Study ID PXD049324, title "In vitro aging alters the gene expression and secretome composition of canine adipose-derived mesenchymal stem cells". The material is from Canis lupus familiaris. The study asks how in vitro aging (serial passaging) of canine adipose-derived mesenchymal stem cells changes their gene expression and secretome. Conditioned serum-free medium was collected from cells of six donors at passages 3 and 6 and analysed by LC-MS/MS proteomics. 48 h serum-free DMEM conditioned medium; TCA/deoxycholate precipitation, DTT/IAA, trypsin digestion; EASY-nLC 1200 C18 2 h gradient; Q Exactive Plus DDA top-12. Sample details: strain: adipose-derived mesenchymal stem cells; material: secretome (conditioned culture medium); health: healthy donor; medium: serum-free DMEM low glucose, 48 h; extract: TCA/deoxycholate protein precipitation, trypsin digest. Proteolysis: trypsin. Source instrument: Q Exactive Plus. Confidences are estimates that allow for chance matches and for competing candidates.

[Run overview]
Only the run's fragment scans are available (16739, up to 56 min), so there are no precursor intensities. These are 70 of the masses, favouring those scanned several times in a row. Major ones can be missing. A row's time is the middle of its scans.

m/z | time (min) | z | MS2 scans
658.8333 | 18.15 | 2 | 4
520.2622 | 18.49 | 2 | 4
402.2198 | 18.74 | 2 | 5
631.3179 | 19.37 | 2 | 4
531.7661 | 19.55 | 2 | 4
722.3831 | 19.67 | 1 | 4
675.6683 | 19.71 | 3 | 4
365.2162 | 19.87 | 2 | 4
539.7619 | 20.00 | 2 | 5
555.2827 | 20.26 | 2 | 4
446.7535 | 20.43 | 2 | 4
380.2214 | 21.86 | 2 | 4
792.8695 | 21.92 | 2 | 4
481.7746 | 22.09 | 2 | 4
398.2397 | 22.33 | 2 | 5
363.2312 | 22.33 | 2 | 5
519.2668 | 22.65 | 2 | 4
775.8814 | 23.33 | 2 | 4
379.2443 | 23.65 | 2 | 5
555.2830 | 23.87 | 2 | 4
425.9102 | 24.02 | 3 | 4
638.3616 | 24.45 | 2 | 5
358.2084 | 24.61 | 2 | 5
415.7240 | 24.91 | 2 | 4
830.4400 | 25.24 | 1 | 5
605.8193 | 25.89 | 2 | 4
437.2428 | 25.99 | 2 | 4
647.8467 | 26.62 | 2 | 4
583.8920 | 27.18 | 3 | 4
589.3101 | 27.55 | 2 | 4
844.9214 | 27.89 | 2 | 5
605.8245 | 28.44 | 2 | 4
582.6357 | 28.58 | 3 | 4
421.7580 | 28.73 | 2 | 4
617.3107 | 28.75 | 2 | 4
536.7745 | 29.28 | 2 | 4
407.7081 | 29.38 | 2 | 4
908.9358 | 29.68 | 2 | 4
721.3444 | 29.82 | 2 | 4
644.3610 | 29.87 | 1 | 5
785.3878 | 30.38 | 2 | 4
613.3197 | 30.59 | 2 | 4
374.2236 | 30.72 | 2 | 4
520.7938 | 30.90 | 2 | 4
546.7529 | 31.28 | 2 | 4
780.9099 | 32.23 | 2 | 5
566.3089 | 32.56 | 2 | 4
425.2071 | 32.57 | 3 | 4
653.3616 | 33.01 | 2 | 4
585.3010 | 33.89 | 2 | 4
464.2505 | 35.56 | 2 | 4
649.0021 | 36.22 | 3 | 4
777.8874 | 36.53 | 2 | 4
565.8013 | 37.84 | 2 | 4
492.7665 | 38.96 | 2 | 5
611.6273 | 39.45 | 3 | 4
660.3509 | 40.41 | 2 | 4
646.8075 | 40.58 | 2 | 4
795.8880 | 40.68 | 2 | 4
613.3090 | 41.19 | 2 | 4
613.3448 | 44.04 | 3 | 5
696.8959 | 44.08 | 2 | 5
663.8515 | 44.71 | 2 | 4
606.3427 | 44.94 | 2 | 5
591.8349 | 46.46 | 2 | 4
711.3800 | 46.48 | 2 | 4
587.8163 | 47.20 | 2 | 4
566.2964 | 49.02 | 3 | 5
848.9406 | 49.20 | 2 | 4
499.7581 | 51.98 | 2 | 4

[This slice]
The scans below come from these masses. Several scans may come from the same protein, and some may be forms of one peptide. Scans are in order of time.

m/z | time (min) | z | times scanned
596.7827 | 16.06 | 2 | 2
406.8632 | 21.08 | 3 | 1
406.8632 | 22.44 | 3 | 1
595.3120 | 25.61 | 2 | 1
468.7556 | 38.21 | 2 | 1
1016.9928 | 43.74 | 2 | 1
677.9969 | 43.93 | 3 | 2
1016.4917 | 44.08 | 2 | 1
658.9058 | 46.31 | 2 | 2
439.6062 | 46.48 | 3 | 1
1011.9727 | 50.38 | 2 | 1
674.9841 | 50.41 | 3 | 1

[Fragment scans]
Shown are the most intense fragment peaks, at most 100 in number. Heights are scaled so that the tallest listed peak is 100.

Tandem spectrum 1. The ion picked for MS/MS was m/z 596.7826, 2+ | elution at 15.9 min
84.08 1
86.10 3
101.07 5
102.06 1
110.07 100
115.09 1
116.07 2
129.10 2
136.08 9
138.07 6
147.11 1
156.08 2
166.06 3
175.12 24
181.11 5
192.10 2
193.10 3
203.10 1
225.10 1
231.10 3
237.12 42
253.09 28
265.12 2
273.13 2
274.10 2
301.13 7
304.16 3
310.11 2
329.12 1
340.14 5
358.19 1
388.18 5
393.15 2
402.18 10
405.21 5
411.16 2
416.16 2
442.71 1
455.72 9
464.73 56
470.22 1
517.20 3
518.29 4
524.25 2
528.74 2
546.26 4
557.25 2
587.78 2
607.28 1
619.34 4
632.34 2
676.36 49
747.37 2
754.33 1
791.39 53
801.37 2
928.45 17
Identified fragments: y(1) at 175.12, y(2) at 304.16, y(3) at 405.21, y(4) at 518.29, y(5) at 619.34, y(6) at 676.36, y(7) at 791.39, y(8) at 928.45, y(8)(2+) at 464.73, y(9)(2+) at 546.26, b(2) at 265.12, b(3) at 402.18, b(4) at 517.20, y(3)-NH3 at 388.18, y(8)-H2O(2+) at 455.72, a(2) at 237.12, p-H2O(2+) at 587.78, TE-CO internal at 203.10, HD-CO internal at 225.10, TE internal at 231.10, HD internal at 253.09, YH-CO internal at 273.13, DGT internal at 274.10, YH internal at 301.13, HDG internal at 310.11, HDGT internal at 411.16, YHD internal at 416.16, imm. L/I at 86.10, imm. E at 102.06, imm. H at 110.07, imm. Y at 136.08
Likeliest peptide: TYHDGTITER 0.99

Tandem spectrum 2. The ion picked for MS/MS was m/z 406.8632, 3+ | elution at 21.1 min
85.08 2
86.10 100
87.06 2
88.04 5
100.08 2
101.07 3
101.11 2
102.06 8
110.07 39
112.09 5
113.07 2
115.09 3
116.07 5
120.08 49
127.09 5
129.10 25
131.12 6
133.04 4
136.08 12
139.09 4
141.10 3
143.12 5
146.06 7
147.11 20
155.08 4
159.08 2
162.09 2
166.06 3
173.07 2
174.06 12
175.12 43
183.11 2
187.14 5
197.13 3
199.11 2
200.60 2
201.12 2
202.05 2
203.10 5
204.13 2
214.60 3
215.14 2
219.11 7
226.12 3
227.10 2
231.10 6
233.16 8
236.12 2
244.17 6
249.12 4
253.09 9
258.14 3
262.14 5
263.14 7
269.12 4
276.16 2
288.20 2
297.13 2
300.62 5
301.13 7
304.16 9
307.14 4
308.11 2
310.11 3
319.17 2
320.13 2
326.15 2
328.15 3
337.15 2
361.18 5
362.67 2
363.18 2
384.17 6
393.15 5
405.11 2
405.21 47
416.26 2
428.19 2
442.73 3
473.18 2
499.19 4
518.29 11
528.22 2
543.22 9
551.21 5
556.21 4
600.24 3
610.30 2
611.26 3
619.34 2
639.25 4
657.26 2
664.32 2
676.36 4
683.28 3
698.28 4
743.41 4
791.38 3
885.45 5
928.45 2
Compared with scan 1, the neutral mass is about 26.02 Da heavier. Shared peaks include that scan's y(1), y(2), y(3), y(4), y(5), y(6), y(7) and y(8). Moved by the same mass: that scan's b(3) to 428.19, b(4) to 543.22.
Identified fragments: y(1) at 175.12, y(2) at 304.16, y(3) at 405.21, y(4) at 518.29, y(5) at 619.34, y(6) at 676.36, y(7) at 791.38, y(8) at 928.45, b(3) at 428.19, b(3)(2+) at 214.60, b(4) at 543.22, b(5) at 600.24, b(5)(2+) at 300.62, b(6)-H2O at 683.28, a(1) at 100.08, a(2) at 263.14, GT internal at 159.08, TI-CO internal at 187.14, TI-H2O internal at 197.13, TE-CO internal at 203.10, TI internal at 215.14, TE internal at 231.10, HD internal at 253.09, YH internal at 301.13, HDG internal at 310.11, YHDG internal at 473.18, imm. L/I at 86.10, imm. D at 88.04, imm. E at 102.06, imm. H at 110.07, imm. R-NH3 at 112.09, imm. Y at 136.08
Likeliest peptide: (+26)-TYHDGTITER 0.75 or none of these 0.25

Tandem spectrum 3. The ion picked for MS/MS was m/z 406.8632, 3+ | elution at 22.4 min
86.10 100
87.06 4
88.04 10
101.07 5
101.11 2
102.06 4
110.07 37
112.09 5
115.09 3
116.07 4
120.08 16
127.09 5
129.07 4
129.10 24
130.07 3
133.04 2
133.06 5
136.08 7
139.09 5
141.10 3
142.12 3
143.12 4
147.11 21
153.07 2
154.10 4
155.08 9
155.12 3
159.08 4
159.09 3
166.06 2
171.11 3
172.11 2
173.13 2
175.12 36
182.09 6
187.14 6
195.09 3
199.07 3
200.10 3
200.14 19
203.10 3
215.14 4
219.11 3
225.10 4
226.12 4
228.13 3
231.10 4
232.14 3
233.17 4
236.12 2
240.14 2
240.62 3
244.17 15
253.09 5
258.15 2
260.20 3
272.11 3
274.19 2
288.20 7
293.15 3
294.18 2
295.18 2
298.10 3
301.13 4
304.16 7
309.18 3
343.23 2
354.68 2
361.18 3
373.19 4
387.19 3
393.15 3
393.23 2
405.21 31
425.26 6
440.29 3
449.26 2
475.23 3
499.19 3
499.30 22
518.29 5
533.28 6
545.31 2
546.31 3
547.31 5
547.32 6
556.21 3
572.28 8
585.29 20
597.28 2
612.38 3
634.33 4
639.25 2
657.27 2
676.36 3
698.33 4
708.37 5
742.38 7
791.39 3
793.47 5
Compared with scan 1, the neutral mass is about 26.02 Da heavier. The peaks in common include scan 1's y(1), y(2), y(3), y(4), y(6) and y(7).
Identified fragments: y(1) at 175.12, y(2) at 304.16, y(3) at 405.21, y(4) at 518.29, y(6) at 676.36, y(7) at 791.39, b(4)(2+) at 272.11, imm. L/I at 86.10, imm. D at 88.04, imm. E at 102.06, imm. H at 110.07, imm. R-NH3 at 112.09, imm. Y at 136.08
Likeliest peptide: (+26)-TYHDGTITER 0.75 or none of these 0.25

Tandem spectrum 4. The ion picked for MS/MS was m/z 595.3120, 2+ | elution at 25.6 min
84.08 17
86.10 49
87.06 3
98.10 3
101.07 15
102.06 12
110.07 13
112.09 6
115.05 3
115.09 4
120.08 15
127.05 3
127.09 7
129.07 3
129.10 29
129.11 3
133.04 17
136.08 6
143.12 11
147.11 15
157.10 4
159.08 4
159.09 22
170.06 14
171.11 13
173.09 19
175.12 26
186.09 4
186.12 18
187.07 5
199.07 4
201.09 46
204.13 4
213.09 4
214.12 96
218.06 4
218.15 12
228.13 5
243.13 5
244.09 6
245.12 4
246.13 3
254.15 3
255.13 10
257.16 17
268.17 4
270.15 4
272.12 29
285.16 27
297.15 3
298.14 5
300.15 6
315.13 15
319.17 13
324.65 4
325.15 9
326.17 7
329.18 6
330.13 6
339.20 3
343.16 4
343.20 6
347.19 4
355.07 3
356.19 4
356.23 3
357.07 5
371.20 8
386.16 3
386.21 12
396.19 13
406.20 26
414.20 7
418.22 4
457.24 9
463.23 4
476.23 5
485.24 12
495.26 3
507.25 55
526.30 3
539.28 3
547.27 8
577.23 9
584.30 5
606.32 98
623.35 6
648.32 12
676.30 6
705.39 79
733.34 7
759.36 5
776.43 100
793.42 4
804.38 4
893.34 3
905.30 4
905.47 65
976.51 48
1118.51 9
Identified fragments: y(1) at 175.12, y(3) at 319.17, y(4) at 406.20, y(5) at 507.25, y(6) at 606.32, y(7) at 705.39, y(8) at 776.43, y(9) at 905.47, y(10) at 976.51, b(2) at 115.05, b(3) at 214.12, b(4) at 285.16, b(5) at 414.20, b(6) at 485.24, b(7) at 584.30, y(2)-NH3 at 245.12, b(5)-H2O at 396.19, a(2) at 87.06, a(3) at 186.12, a(4) at 257.16, a(5) at 386.21, a(6) at 457.24, GV-CO internal at 129.10, VA-CO internal at 143.12, GV internal at 157.10, VA internal at 171.11, AE-CO internal at 173.09, AE internal at 201.09, GVA internal at 228.13, AEA internal at 272.12, VAE internal at 300.15, VAEA internal at 371.20, imm. E at 102.06, imm. R-NH3 at 112.09, imm. R at 129.11
Likeliest peptide: GGVAEAVVTSGSR 0.99

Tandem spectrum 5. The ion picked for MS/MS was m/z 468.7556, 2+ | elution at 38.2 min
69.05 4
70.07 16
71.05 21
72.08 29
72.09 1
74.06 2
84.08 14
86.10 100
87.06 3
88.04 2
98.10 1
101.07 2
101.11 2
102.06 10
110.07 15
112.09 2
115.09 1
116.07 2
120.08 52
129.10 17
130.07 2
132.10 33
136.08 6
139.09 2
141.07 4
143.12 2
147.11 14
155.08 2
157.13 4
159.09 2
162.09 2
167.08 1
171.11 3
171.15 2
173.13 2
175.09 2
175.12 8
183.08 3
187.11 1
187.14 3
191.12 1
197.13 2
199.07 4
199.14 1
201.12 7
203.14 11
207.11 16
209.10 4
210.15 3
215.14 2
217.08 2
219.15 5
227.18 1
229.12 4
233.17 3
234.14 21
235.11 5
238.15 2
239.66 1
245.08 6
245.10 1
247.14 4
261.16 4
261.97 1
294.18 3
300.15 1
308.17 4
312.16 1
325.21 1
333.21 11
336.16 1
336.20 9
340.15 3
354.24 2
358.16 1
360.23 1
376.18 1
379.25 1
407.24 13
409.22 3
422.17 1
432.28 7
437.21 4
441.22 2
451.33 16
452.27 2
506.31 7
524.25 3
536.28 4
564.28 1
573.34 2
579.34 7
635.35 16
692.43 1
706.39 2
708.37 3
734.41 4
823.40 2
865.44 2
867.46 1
Identified fragments: y(1) at 147.11, y(2) at 234.14, y(3) at 333.21, y(4) at 432.28, y(6) at 692.43, b(2) at 245.08, b(3) at 358.16, y(1)-H2O at 129.10, b(3)-H2O at 340.15, a(1) at 102.06, a(2) at 217.08, VV-CO internal at 171.15, VS internal at 187.11, VV internal at 199.14, DL-CO internal at 201.12, FV-CO internal at 219.15, DL internal at 229.12, LF-CO internal at 233.17, FV internal at 247.14, LF internal at 261.16, LFV internal at 360.23, DLF internal at 376.18, imm. V at 72.08, imm. K-NH3 at 84.08, imm. L/I at 86.10, imm. D at 88.04, imm. K at 101.11, imm. F at 120.08
Likeliest peptide: EDLFVVSK 0.99

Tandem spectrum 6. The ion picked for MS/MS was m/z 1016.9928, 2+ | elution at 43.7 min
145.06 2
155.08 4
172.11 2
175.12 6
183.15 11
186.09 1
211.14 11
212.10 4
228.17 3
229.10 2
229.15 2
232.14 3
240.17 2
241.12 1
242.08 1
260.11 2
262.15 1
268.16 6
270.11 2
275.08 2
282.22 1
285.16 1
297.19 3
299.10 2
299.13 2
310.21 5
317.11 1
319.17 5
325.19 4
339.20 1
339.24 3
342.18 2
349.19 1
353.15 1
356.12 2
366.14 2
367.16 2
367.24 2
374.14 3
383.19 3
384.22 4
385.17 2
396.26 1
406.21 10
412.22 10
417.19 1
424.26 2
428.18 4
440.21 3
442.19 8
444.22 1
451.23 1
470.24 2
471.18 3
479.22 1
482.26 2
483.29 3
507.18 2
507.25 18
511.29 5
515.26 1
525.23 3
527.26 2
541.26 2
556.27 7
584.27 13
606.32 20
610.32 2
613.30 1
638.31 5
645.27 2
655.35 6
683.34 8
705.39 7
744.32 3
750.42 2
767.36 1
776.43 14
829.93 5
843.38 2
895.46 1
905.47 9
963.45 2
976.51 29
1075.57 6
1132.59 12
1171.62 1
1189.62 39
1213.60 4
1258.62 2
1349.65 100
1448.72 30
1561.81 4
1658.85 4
Identified fragments: y(1) at 175.12, y(2) at 262.15, y(3) at 319.17, y(4) at 406.21, y(5) at 507.25, y(6) at 606.32, y(7) at 705.39, y(8) at 776.43, y(9) at 905.47, y(10) at 976.51, y(11) at 1075.57, y(12) at 1132.59, y(13) at 1189.62, y(14) at 1349.65, y(15) at 1448.72, y(16) at 1561.81, y(17) at 1658.85, y(17)(2+) at 829.93, b(4) at 317.11, b(5) at 374.14, b(6) at 471.18, b(7) at 584.27, b(8) at 683.34, y(13)-H2O at 1171.62, b(3)-H2O at 242.08, b(4)-H2O at 299.10, b(5)-H2O at 356.12, a(2) at 145.06, a(7) at 556.27, GP internal at 155.08, PL-CO internal at 183.15, PL internal at 211.14, GGP internal at 212.10, VC(cam) internal at 260.11, GPL internal at 268.16, C(cam)GG internal at 275.08, GGVA internal at 285.16, SGGP internal at 299.13, PLV internal at 310.21, GGPL internal at 325.19, GPLV internal at 367.24, PLVC(cam) internal at 470.24
Likeliest peptide: GDSGGPLVC(cam)GGVAEAVVTSGSR at M+1 0.99

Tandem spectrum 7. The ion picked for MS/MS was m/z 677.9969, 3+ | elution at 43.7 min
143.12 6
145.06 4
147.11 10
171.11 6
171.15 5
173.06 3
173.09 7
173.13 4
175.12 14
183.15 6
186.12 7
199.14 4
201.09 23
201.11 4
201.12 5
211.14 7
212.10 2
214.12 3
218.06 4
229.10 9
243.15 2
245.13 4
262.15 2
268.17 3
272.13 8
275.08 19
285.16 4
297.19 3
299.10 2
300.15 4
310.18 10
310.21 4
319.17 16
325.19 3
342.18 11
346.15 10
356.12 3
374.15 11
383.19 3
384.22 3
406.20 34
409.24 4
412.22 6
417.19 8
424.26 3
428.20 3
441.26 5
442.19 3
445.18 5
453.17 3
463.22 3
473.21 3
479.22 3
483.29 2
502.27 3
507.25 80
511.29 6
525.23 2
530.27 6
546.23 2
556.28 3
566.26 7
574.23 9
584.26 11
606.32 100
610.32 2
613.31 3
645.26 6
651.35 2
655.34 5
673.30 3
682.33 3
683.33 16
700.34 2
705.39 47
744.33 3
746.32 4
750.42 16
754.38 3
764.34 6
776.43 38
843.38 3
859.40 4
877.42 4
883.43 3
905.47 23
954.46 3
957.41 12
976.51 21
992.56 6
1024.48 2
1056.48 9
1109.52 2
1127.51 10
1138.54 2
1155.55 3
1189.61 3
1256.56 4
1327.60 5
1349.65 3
Compared with scan 4, this peptide measures about 842.36 Da heavier. Shared peaks include scan 4's y(3), y(4), y(5), y(6), y(7), y(8), y(9) and y(10). Moved by the same mass: that scan's b(2) to 957.41 (b(11) here), b(3) to 1056.48 (b(12) here), b(4) to 1127.51 (b(13) here), b(5) to 1256.56 (b(14) here), b(6) to 1327.60 (b(15) here).
Identified fragments: y(1) at 175.12, y(2) at 262.15, y(3) at 319.17, y(4) at 406.20, y(5) at 507.25, y(6) at 606.32, y(7) at 705.39, y(8) at 776.43, y(9) at 905.47, y(10) at 976.51, y(13) at 1189.61, y(14) at 1349.65, b(2) at 173.06, b(7) at 584.26, b(8) at 683.33, b(11) at 957.41, b(12) at 1056.48, b(13) at 1127.51, b(14) at 1256.56, b(15) at 1327.60, y(2)-NH3 at 245.13, b(4)-H2O at 299.10, b(5)-H2O at 356.12, b(6)-H2O at 453.17, b(7)-H2O at 566.26, a(2) at 145.06, a(7) at 556.28, a(8) at 655.34, VA-CO internal at 143.12, VA internal at 171.11, VV-CO internal at 171.15, AE-CO internal at 173.09, PL-CO internal at 183.15, VV internal at 199.14, AE internal at 201.09, PL internal at 211.14, GGP internal at 212.10, GGV internal at 214.12, C(cam)G internal at 218.06, GPL internal at 268.17, AEA internal at 272.13, C(cam)GG internal at 275.08, GGVA internal at 285.16, VAE internal at 300.15, PLV internal at 310.21, GGPL internal at 325.19, VC(cam)GG internal at 374.15
Likeliest peptide: GDSGGPLVC(cam)GGVAEAVVTSGSR 0.99

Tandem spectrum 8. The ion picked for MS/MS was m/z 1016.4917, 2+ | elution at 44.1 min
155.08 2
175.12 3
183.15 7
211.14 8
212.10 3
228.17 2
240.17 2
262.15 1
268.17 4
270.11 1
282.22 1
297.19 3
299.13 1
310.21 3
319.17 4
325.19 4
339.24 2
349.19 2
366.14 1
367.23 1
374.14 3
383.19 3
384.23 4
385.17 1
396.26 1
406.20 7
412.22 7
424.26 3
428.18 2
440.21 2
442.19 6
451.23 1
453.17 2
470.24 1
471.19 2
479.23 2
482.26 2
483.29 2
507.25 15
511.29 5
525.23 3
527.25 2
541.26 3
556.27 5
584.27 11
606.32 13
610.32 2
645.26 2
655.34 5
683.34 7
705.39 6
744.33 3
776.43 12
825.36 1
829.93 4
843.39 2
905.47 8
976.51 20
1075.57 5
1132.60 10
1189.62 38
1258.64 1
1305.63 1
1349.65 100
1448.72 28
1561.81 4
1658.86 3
The same neutral mass as scan 7, in a different charge state and at about the same time. Recurring here: that scan's y(5), y(6), y(7), y(8), y(9), y(10), y(13) and y(14).
Identified fragments: y(1) at 175.12, y(2) at 262.15, y(3) at 319.17, y(4) at 406.20, y(5) at 507.25, y(6) at 606.32, y(7) at 705.39, y(8) at 776.43, y(9) at 905.47, y(10) at 976.51, y(11) at 1075.57, y(12) at 1132.60, y(13) at 1189.62, y(14) at 1349.65, y(15) at 1448.72, y(16) at 1561.81, y(17) at 1658.86, y(17)(2+) at 829.93, b(6) at 471.19, b(7) at 584.27, b(8) at 683.34, b(6)-H2O at 453.17, b(9)-H2O at 825.36, a(7) at 556.27, a(8) at 655.34, GP internal at 155.08, PL-CO internal at 183.15, PL internal at 211.14, GGP internal at 212.10, GPL internal at 268.17, SGGP internal at 299.13, PLV internal at 310.21, GGPL internal at 325.19, GPLV internal at 367.23, PLVC(cam) internal at 470.24
Likeliest peptide: GDSGGPLVC(cam)GGVAEAVVTSGSR 0.99

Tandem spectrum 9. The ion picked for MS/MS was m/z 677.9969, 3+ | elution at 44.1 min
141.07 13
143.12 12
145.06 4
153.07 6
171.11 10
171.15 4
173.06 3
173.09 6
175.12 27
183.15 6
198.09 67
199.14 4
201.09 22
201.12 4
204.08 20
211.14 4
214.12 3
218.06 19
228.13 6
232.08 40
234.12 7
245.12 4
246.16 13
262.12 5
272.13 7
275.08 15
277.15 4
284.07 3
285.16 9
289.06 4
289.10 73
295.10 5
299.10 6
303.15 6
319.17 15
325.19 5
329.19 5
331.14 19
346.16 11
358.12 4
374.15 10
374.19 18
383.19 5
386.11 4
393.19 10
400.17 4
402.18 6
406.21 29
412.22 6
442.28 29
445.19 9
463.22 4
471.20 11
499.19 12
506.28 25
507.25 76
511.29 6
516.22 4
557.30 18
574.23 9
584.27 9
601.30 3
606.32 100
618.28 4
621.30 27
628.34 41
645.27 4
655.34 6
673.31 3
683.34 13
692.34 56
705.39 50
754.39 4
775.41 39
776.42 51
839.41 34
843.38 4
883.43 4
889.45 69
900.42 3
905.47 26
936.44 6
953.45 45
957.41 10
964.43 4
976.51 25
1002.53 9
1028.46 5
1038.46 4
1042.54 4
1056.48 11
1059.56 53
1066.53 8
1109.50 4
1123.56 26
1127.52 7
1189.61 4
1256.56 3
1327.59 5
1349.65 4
Same precursor as scan 7 and at about the same time. Recurring here: that scan's y(5), y(6), y(7), y(8), y(9), y(10), y(13) and y(14).
Identified fragments: y(1) at 175.12, y(3) at 319.17, y(4) at 406.21, y(5) at 507.25, y(6) at 606.32, y(7) at 705.39, y(8) at 776.42, y(9) at 905.47, y(10) at 976.51, y(13) at 1189.61, y(14) at 1349.65, b(2) at 173.06, b(7) at 584.27, b(8) at 683.34, b(11) at 957.41, b(12) at 1056.48, b(13) at 1127.52, b(14) at 1256.56, b(15) at 1327.59, y(2)-NH3 at 245.12, b(4)-H2O at 299.10, b(12)-H2O at 1038.46, b(13)-H2O at 1109.50, a(2) at 145.06, a(8) at 655.34, GGV internal at 214.12, GVA internal at 228.13, AEA internal at 272.13, C(cam)GG internal at 275.08, GGVA internal at 285.16, GGPL internal at 325.19
Likeliest peptide: GDSGGPLVC(cam)GGVAEAVVTSGSR 0.99
Probable second peptide in the scan: AC(cam)GLNFADLM(ox)AR/2 at m/z 677.82, with b(2) at 232.08, y(2) at 246.16, b(3) at 289.10, y(3) at 393.19, b(4) at 402.18, y(4) at 506.28, b(5) at 516.22, y(5) at 621.30, y(6) at 692.34, y(7) at 839.41, y(8) at 953.45, y(9) at 1066.53, y(10) at 1123.56

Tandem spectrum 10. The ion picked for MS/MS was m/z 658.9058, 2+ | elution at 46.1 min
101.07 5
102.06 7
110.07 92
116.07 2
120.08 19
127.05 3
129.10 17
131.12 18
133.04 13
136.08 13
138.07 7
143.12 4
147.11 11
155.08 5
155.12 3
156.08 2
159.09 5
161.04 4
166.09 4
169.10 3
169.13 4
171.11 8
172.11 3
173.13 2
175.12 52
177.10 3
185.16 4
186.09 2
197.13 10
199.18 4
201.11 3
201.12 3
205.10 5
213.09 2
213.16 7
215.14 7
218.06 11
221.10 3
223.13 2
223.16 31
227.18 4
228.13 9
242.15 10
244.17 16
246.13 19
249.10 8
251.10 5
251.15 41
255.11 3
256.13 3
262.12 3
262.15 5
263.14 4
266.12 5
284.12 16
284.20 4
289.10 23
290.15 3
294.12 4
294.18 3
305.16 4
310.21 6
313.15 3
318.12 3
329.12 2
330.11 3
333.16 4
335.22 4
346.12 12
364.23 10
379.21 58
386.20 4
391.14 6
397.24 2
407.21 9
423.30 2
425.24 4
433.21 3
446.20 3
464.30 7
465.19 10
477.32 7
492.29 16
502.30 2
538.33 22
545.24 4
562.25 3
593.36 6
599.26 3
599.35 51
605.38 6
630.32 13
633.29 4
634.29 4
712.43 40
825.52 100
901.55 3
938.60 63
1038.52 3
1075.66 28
Identified fragments: y(1) at 175.12, y(2) at 290.15, y(4) at 502.30, y(5) at 599.35, y(6) at 712.43, y(7) at 825.52, y(8) at 938.60, y(9) at 1075.66, y(9)(2+) at 538.33, b(2) at 242.15, b(3) at 379.21, b(4) at 492.29, b(5) at 605.38, y(3)-NH3 at 386.20, y(10)-H2O(2+) at 593.36, a(4) at 464.30, PV-CO internal at 169.13, VL-CO internal at 185.16, PV internal at 197.13, LI-CO internal at 199.18, VL internal at 213.16, HL-CO internal at 223.16, LI internal at 227.18, HL internal at 251.15, QH internal at 266.12, LPV internal at 310.21, HLI internal at 364.23, ILPV internal at 423.30, PVLD internal at 425.24, HLIL internal at 477.32, imm. Q at 101.07, imm. H at 110.07
Likeliest peptide: LQHLILPVLDR 0.99

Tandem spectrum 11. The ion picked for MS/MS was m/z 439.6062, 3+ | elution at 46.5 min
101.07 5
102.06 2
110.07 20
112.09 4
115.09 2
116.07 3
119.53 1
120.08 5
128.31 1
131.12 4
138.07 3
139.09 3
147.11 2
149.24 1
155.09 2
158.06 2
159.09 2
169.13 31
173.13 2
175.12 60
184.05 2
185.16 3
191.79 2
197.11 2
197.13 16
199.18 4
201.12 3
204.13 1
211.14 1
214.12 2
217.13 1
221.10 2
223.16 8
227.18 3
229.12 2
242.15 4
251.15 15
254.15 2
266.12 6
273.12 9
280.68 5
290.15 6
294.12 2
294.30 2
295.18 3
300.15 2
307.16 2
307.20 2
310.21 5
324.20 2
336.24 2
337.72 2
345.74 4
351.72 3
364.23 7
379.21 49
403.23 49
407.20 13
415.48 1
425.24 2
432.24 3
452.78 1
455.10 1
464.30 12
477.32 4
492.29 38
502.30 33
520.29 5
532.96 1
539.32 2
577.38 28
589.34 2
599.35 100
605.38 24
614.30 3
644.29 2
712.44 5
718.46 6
Same neutral mass as scan 10, at another charge and at about the same time. The peaks in common include that scan's b(3), b(4), b(5), y(1), y(2), y(4), y(5) and y(6).
Identified fragments: y(1) at 175.12, y(2) at 290.15, y(3) at 403.23, y(4) at 502.30, y(5) at 599.35, y(6) at 712.44, b(2) at 242.15, b(3) at 379.21, b(4) at 492.29, b(5) at 605.38, b(6) at 718.46, y(2)-NH3 at 273.12, a(4) at 464.30, a(5) at 577.38, PV-CO internal at 169.13, PV internal at 197.13, LI-CO internal at 199.18, LD-CO internal at 201.12, LP internal at 211.14, HL-CO internal at 223.16, LI internal at 227.18, LD internal at 229.12, HL internal at 251.15, QH internal at 266.12, LPV internal at 310.21, HLI internal at 364.23, PVLD internal at 425.24, HLIL internal at 477.32, imm. Q at 101.07, imm. H at 110.07, imm. R-NH3 at 112.09
Likeliest peptide: LQHLILPVLDR 0.99

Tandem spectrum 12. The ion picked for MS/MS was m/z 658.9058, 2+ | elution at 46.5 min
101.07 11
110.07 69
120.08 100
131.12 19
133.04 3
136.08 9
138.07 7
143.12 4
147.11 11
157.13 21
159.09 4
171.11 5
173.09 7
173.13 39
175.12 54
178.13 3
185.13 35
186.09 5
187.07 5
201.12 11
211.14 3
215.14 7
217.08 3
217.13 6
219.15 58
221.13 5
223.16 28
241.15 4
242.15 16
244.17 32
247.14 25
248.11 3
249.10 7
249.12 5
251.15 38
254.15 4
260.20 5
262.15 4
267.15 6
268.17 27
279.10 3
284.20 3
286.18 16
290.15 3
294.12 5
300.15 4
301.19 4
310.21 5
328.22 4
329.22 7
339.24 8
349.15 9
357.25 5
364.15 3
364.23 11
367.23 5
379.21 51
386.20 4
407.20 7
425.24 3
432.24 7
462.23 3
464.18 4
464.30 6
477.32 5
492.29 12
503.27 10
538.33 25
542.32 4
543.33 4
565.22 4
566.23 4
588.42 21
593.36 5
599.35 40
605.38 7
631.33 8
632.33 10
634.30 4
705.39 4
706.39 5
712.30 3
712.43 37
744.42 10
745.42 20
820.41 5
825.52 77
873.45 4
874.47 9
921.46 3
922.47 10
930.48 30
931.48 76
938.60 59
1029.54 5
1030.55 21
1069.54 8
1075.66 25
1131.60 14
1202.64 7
The same precursor as scan 10 and at about the same time. Shared peaks include scan 10's y(1), y(2), y(5), y(6), y(7), y(8), y(9) and y(9)(2+).
Identified fragments: y(1) at 175.12, y(2) at 290.15, y(5) at 599.35, y(6) at 712.43, y(7) at 825.52, y(8) at 938.60, y(9) at 1075.66, y(9)(2+) at 538.33, b(2) at 242.15, b(3) at 379.21, b(4) at 492.29, b(5) at 605.38, y(3)-NH3 at 386.20, y(10)-H2O(2+) at 593.36, a(4) at 464.30, LPV internal at 310.21, HLI internal at 364.23, PVLD internal at 425.24, HLIL internal at 477.32, imm. Q at 101.07, imm. H at 110.07
Likeliest peptide: LQHLILPVLDR 0.99

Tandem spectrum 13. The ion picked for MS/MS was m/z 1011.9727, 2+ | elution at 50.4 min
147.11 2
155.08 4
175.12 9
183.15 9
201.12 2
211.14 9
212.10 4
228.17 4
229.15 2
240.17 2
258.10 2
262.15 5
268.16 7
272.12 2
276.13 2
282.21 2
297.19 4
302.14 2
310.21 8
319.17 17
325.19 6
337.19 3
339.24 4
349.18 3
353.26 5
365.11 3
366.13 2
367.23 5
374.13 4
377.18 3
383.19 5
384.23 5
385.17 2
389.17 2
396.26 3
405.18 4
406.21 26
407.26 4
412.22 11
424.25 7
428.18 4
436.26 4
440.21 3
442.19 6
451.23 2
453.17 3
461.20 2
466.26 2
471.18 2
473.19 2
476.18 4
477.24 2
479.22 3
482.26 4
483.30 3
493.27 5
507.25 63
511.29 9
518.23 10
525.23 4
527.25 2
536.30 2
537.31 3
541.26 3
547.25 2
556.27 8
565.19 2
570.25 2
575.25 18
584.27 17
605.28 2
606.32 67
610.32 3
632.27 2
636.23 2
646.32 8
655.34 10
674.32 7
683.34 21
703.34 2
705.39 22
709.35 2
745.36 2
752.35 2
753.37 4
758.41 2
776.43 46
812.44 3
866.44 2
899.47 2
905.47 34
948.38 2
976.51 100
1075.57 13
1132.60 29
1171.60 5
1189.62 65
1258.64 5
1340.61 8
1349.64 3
Compared with scan 8, this peptide measures about 9.04 Da lighter. The peaks in common include that scan's y(6), y(7), y(8), y(9), y(10), y(11), y(12) and y(13). Moved by the same mass: scan 8's y(14) to 1340.61.
Identified fragments: y(2) at 262.15, y(3) at 319.17, y(4) at 406.21, y(5) at 507.25, y(6) at 606.32, y(7) at 705.39, y(8) at 776.43, y(9) at 905.47, y(10) at 976.51, y(11) at 1075.57, y(12) at 1132.60, y(13) at 1189.62, y(14) at 1340.61, b(5) at 374.13, b(7) at 584.27, b(8) at 683.34, b(11) at 948.38, y(8)-H2O at 758.41, y(13)-H2O at 1171.60, b(6)-H2O at 453.17, a(7) at 556.27, a(8) at 655.34, PLV internal at 310.21, GGPL internal at 325.19, GPLV internal at 367.23, PLVC(triox)G internal at 518.23, PLVC(triox)GG internal at 575.25
Likeliest peptide: GDSGGPLVC(triox)GGVAEAVVTSGSR 0.90

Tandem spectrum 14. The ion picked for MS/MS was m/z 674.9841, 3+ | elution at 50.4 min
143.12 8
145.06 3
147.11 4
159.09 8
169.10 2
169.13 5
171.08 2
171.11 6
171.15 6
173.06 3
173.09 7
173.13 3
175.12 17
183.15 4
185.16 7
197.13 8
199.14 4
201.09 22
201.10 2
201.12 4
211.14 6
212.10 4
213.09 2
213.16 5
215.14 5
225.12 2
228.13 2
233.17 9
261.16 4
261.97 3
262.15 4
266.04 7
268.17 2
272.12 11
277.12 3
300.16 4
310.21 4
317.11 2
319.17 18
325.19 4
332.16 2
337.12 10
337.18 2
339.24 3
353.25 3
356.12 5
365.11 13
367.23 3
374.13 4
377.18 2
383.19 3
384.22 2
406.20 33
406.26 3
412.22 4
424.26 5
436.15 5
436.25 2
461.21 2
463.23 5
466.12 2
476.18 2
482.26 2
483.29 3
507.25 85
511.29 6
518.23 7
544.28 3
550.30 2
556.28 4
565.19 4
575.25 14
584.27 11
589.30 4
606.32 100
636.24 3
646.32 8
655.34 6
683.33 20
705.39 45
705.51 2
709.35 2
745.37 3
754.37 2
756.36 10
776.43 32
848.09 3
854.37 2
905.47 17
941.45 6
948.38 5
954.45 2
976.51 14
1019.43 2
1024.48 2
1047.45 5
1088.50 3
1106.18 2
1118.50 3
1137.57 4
Same neutral mass as scan 13, at another charge and at about the same time. Shared peaks include scan 13's y(3), y(4), y(5), y(6), y(7), y(8), y(9) and y(10).
Identified fragments: y(1) at 175.12, y(2) at 262.15, y(3) at 319.17, y(4) at 406.20, y(5) at 507.25, y(6) at 606.32, y(7) at 705.39, y(8) at 776.43, y(9) at 905.47, y(10) at 976.51, b(2) at 173.06, b(4) at 317.11, b(5) at 374.13, b(7) at 584.27, b(8) at 683.33, b(11) at 948.38, b(12) at 1047.45, y(6)-NH3 at 589.30, b(5)-H2O at 356.12, a(2) at 145.06, a(7) at 556.28, a(8) at 655.34, VA-CO internal at 143.12, VA internal at 171.11, VV-CO internal at 171.15, AE-CO internal at 173.09, VT-CO internal at 173.13, PL-CO internal at 183.15, LV-CO internal at 185.16, VV internal at 199.14, AE internal at 201.09, VT internal at 201.12, PL internal at 211.14, GGP internal at 212.10, LV internal at 213.16, GVA internal at 228.13, C(triox)GG internal at 266.04, GPL internal at 268.17, AEA internal at 272.12, VAE internal at 300.16, PLV internal at 310.21, GGPL internal at 325.19, VC(triox)GG internal at 365.11, GPLV internal at 367.23, PLVC(triox) internal at 461.21, PLVC(triox)G internal at 518.23, PLVC(triox)GG internal at 575.25
Likeliest peptide: GDSGGPLVC(triox)GGVAEAVVTSGSR 0.85 or none of these 0.15

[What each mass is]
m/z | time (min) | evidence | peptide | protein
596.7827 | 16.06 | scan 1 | TYHDGTITER | CFD
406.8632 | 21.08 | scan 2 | (+26)-TYHDGTITER (uncertain) | CFD, if the peptide is right
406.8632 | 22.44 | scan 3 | (+26)-TYHDGTITER (uncertain) | CFD, if the peptide is right
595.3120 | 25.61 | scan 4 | GGVAEAVVTSGSR | CFD
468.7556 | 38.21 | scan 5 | EDLFVVSK | Aldo-keto reductase family 1 member B1 (A0A8C0P001)
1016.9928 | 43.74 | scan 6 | GDSGGPLVC(cam)GGVAEAVVTSGSR at M+1 | CFD
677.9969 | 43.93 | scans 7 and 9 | GDSGGPLVC(cam)GGVAEAVVTSGSR | CFD
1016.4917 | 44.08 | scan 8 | GDSGGPLVC(cam)GGVAEAVVTSGSR | CFD
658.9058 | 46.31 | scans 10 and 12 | LQHLILPVLDR | CFD
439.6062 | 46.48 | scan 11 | LQHLILPVLDR | CFD
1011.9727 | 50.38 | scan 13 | GDSGGPLVC(triox)GGVAEAVVTSGSR | CFD
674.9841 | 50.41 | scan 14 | GDSGGPLVC(triox)GGVAEAVVTSGSR | CFD

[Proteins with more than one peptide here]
- Scans 1, 4, 6, 7, 8, 9, 10, 11, 12, 13 and 14: 4 peptides of Complement factor D (CFD, A0A8C0S7R6). These scans cover residues 328-338, 345-354 and 368-389 of its 420 residues. Scans 2 and 3 may belong here too.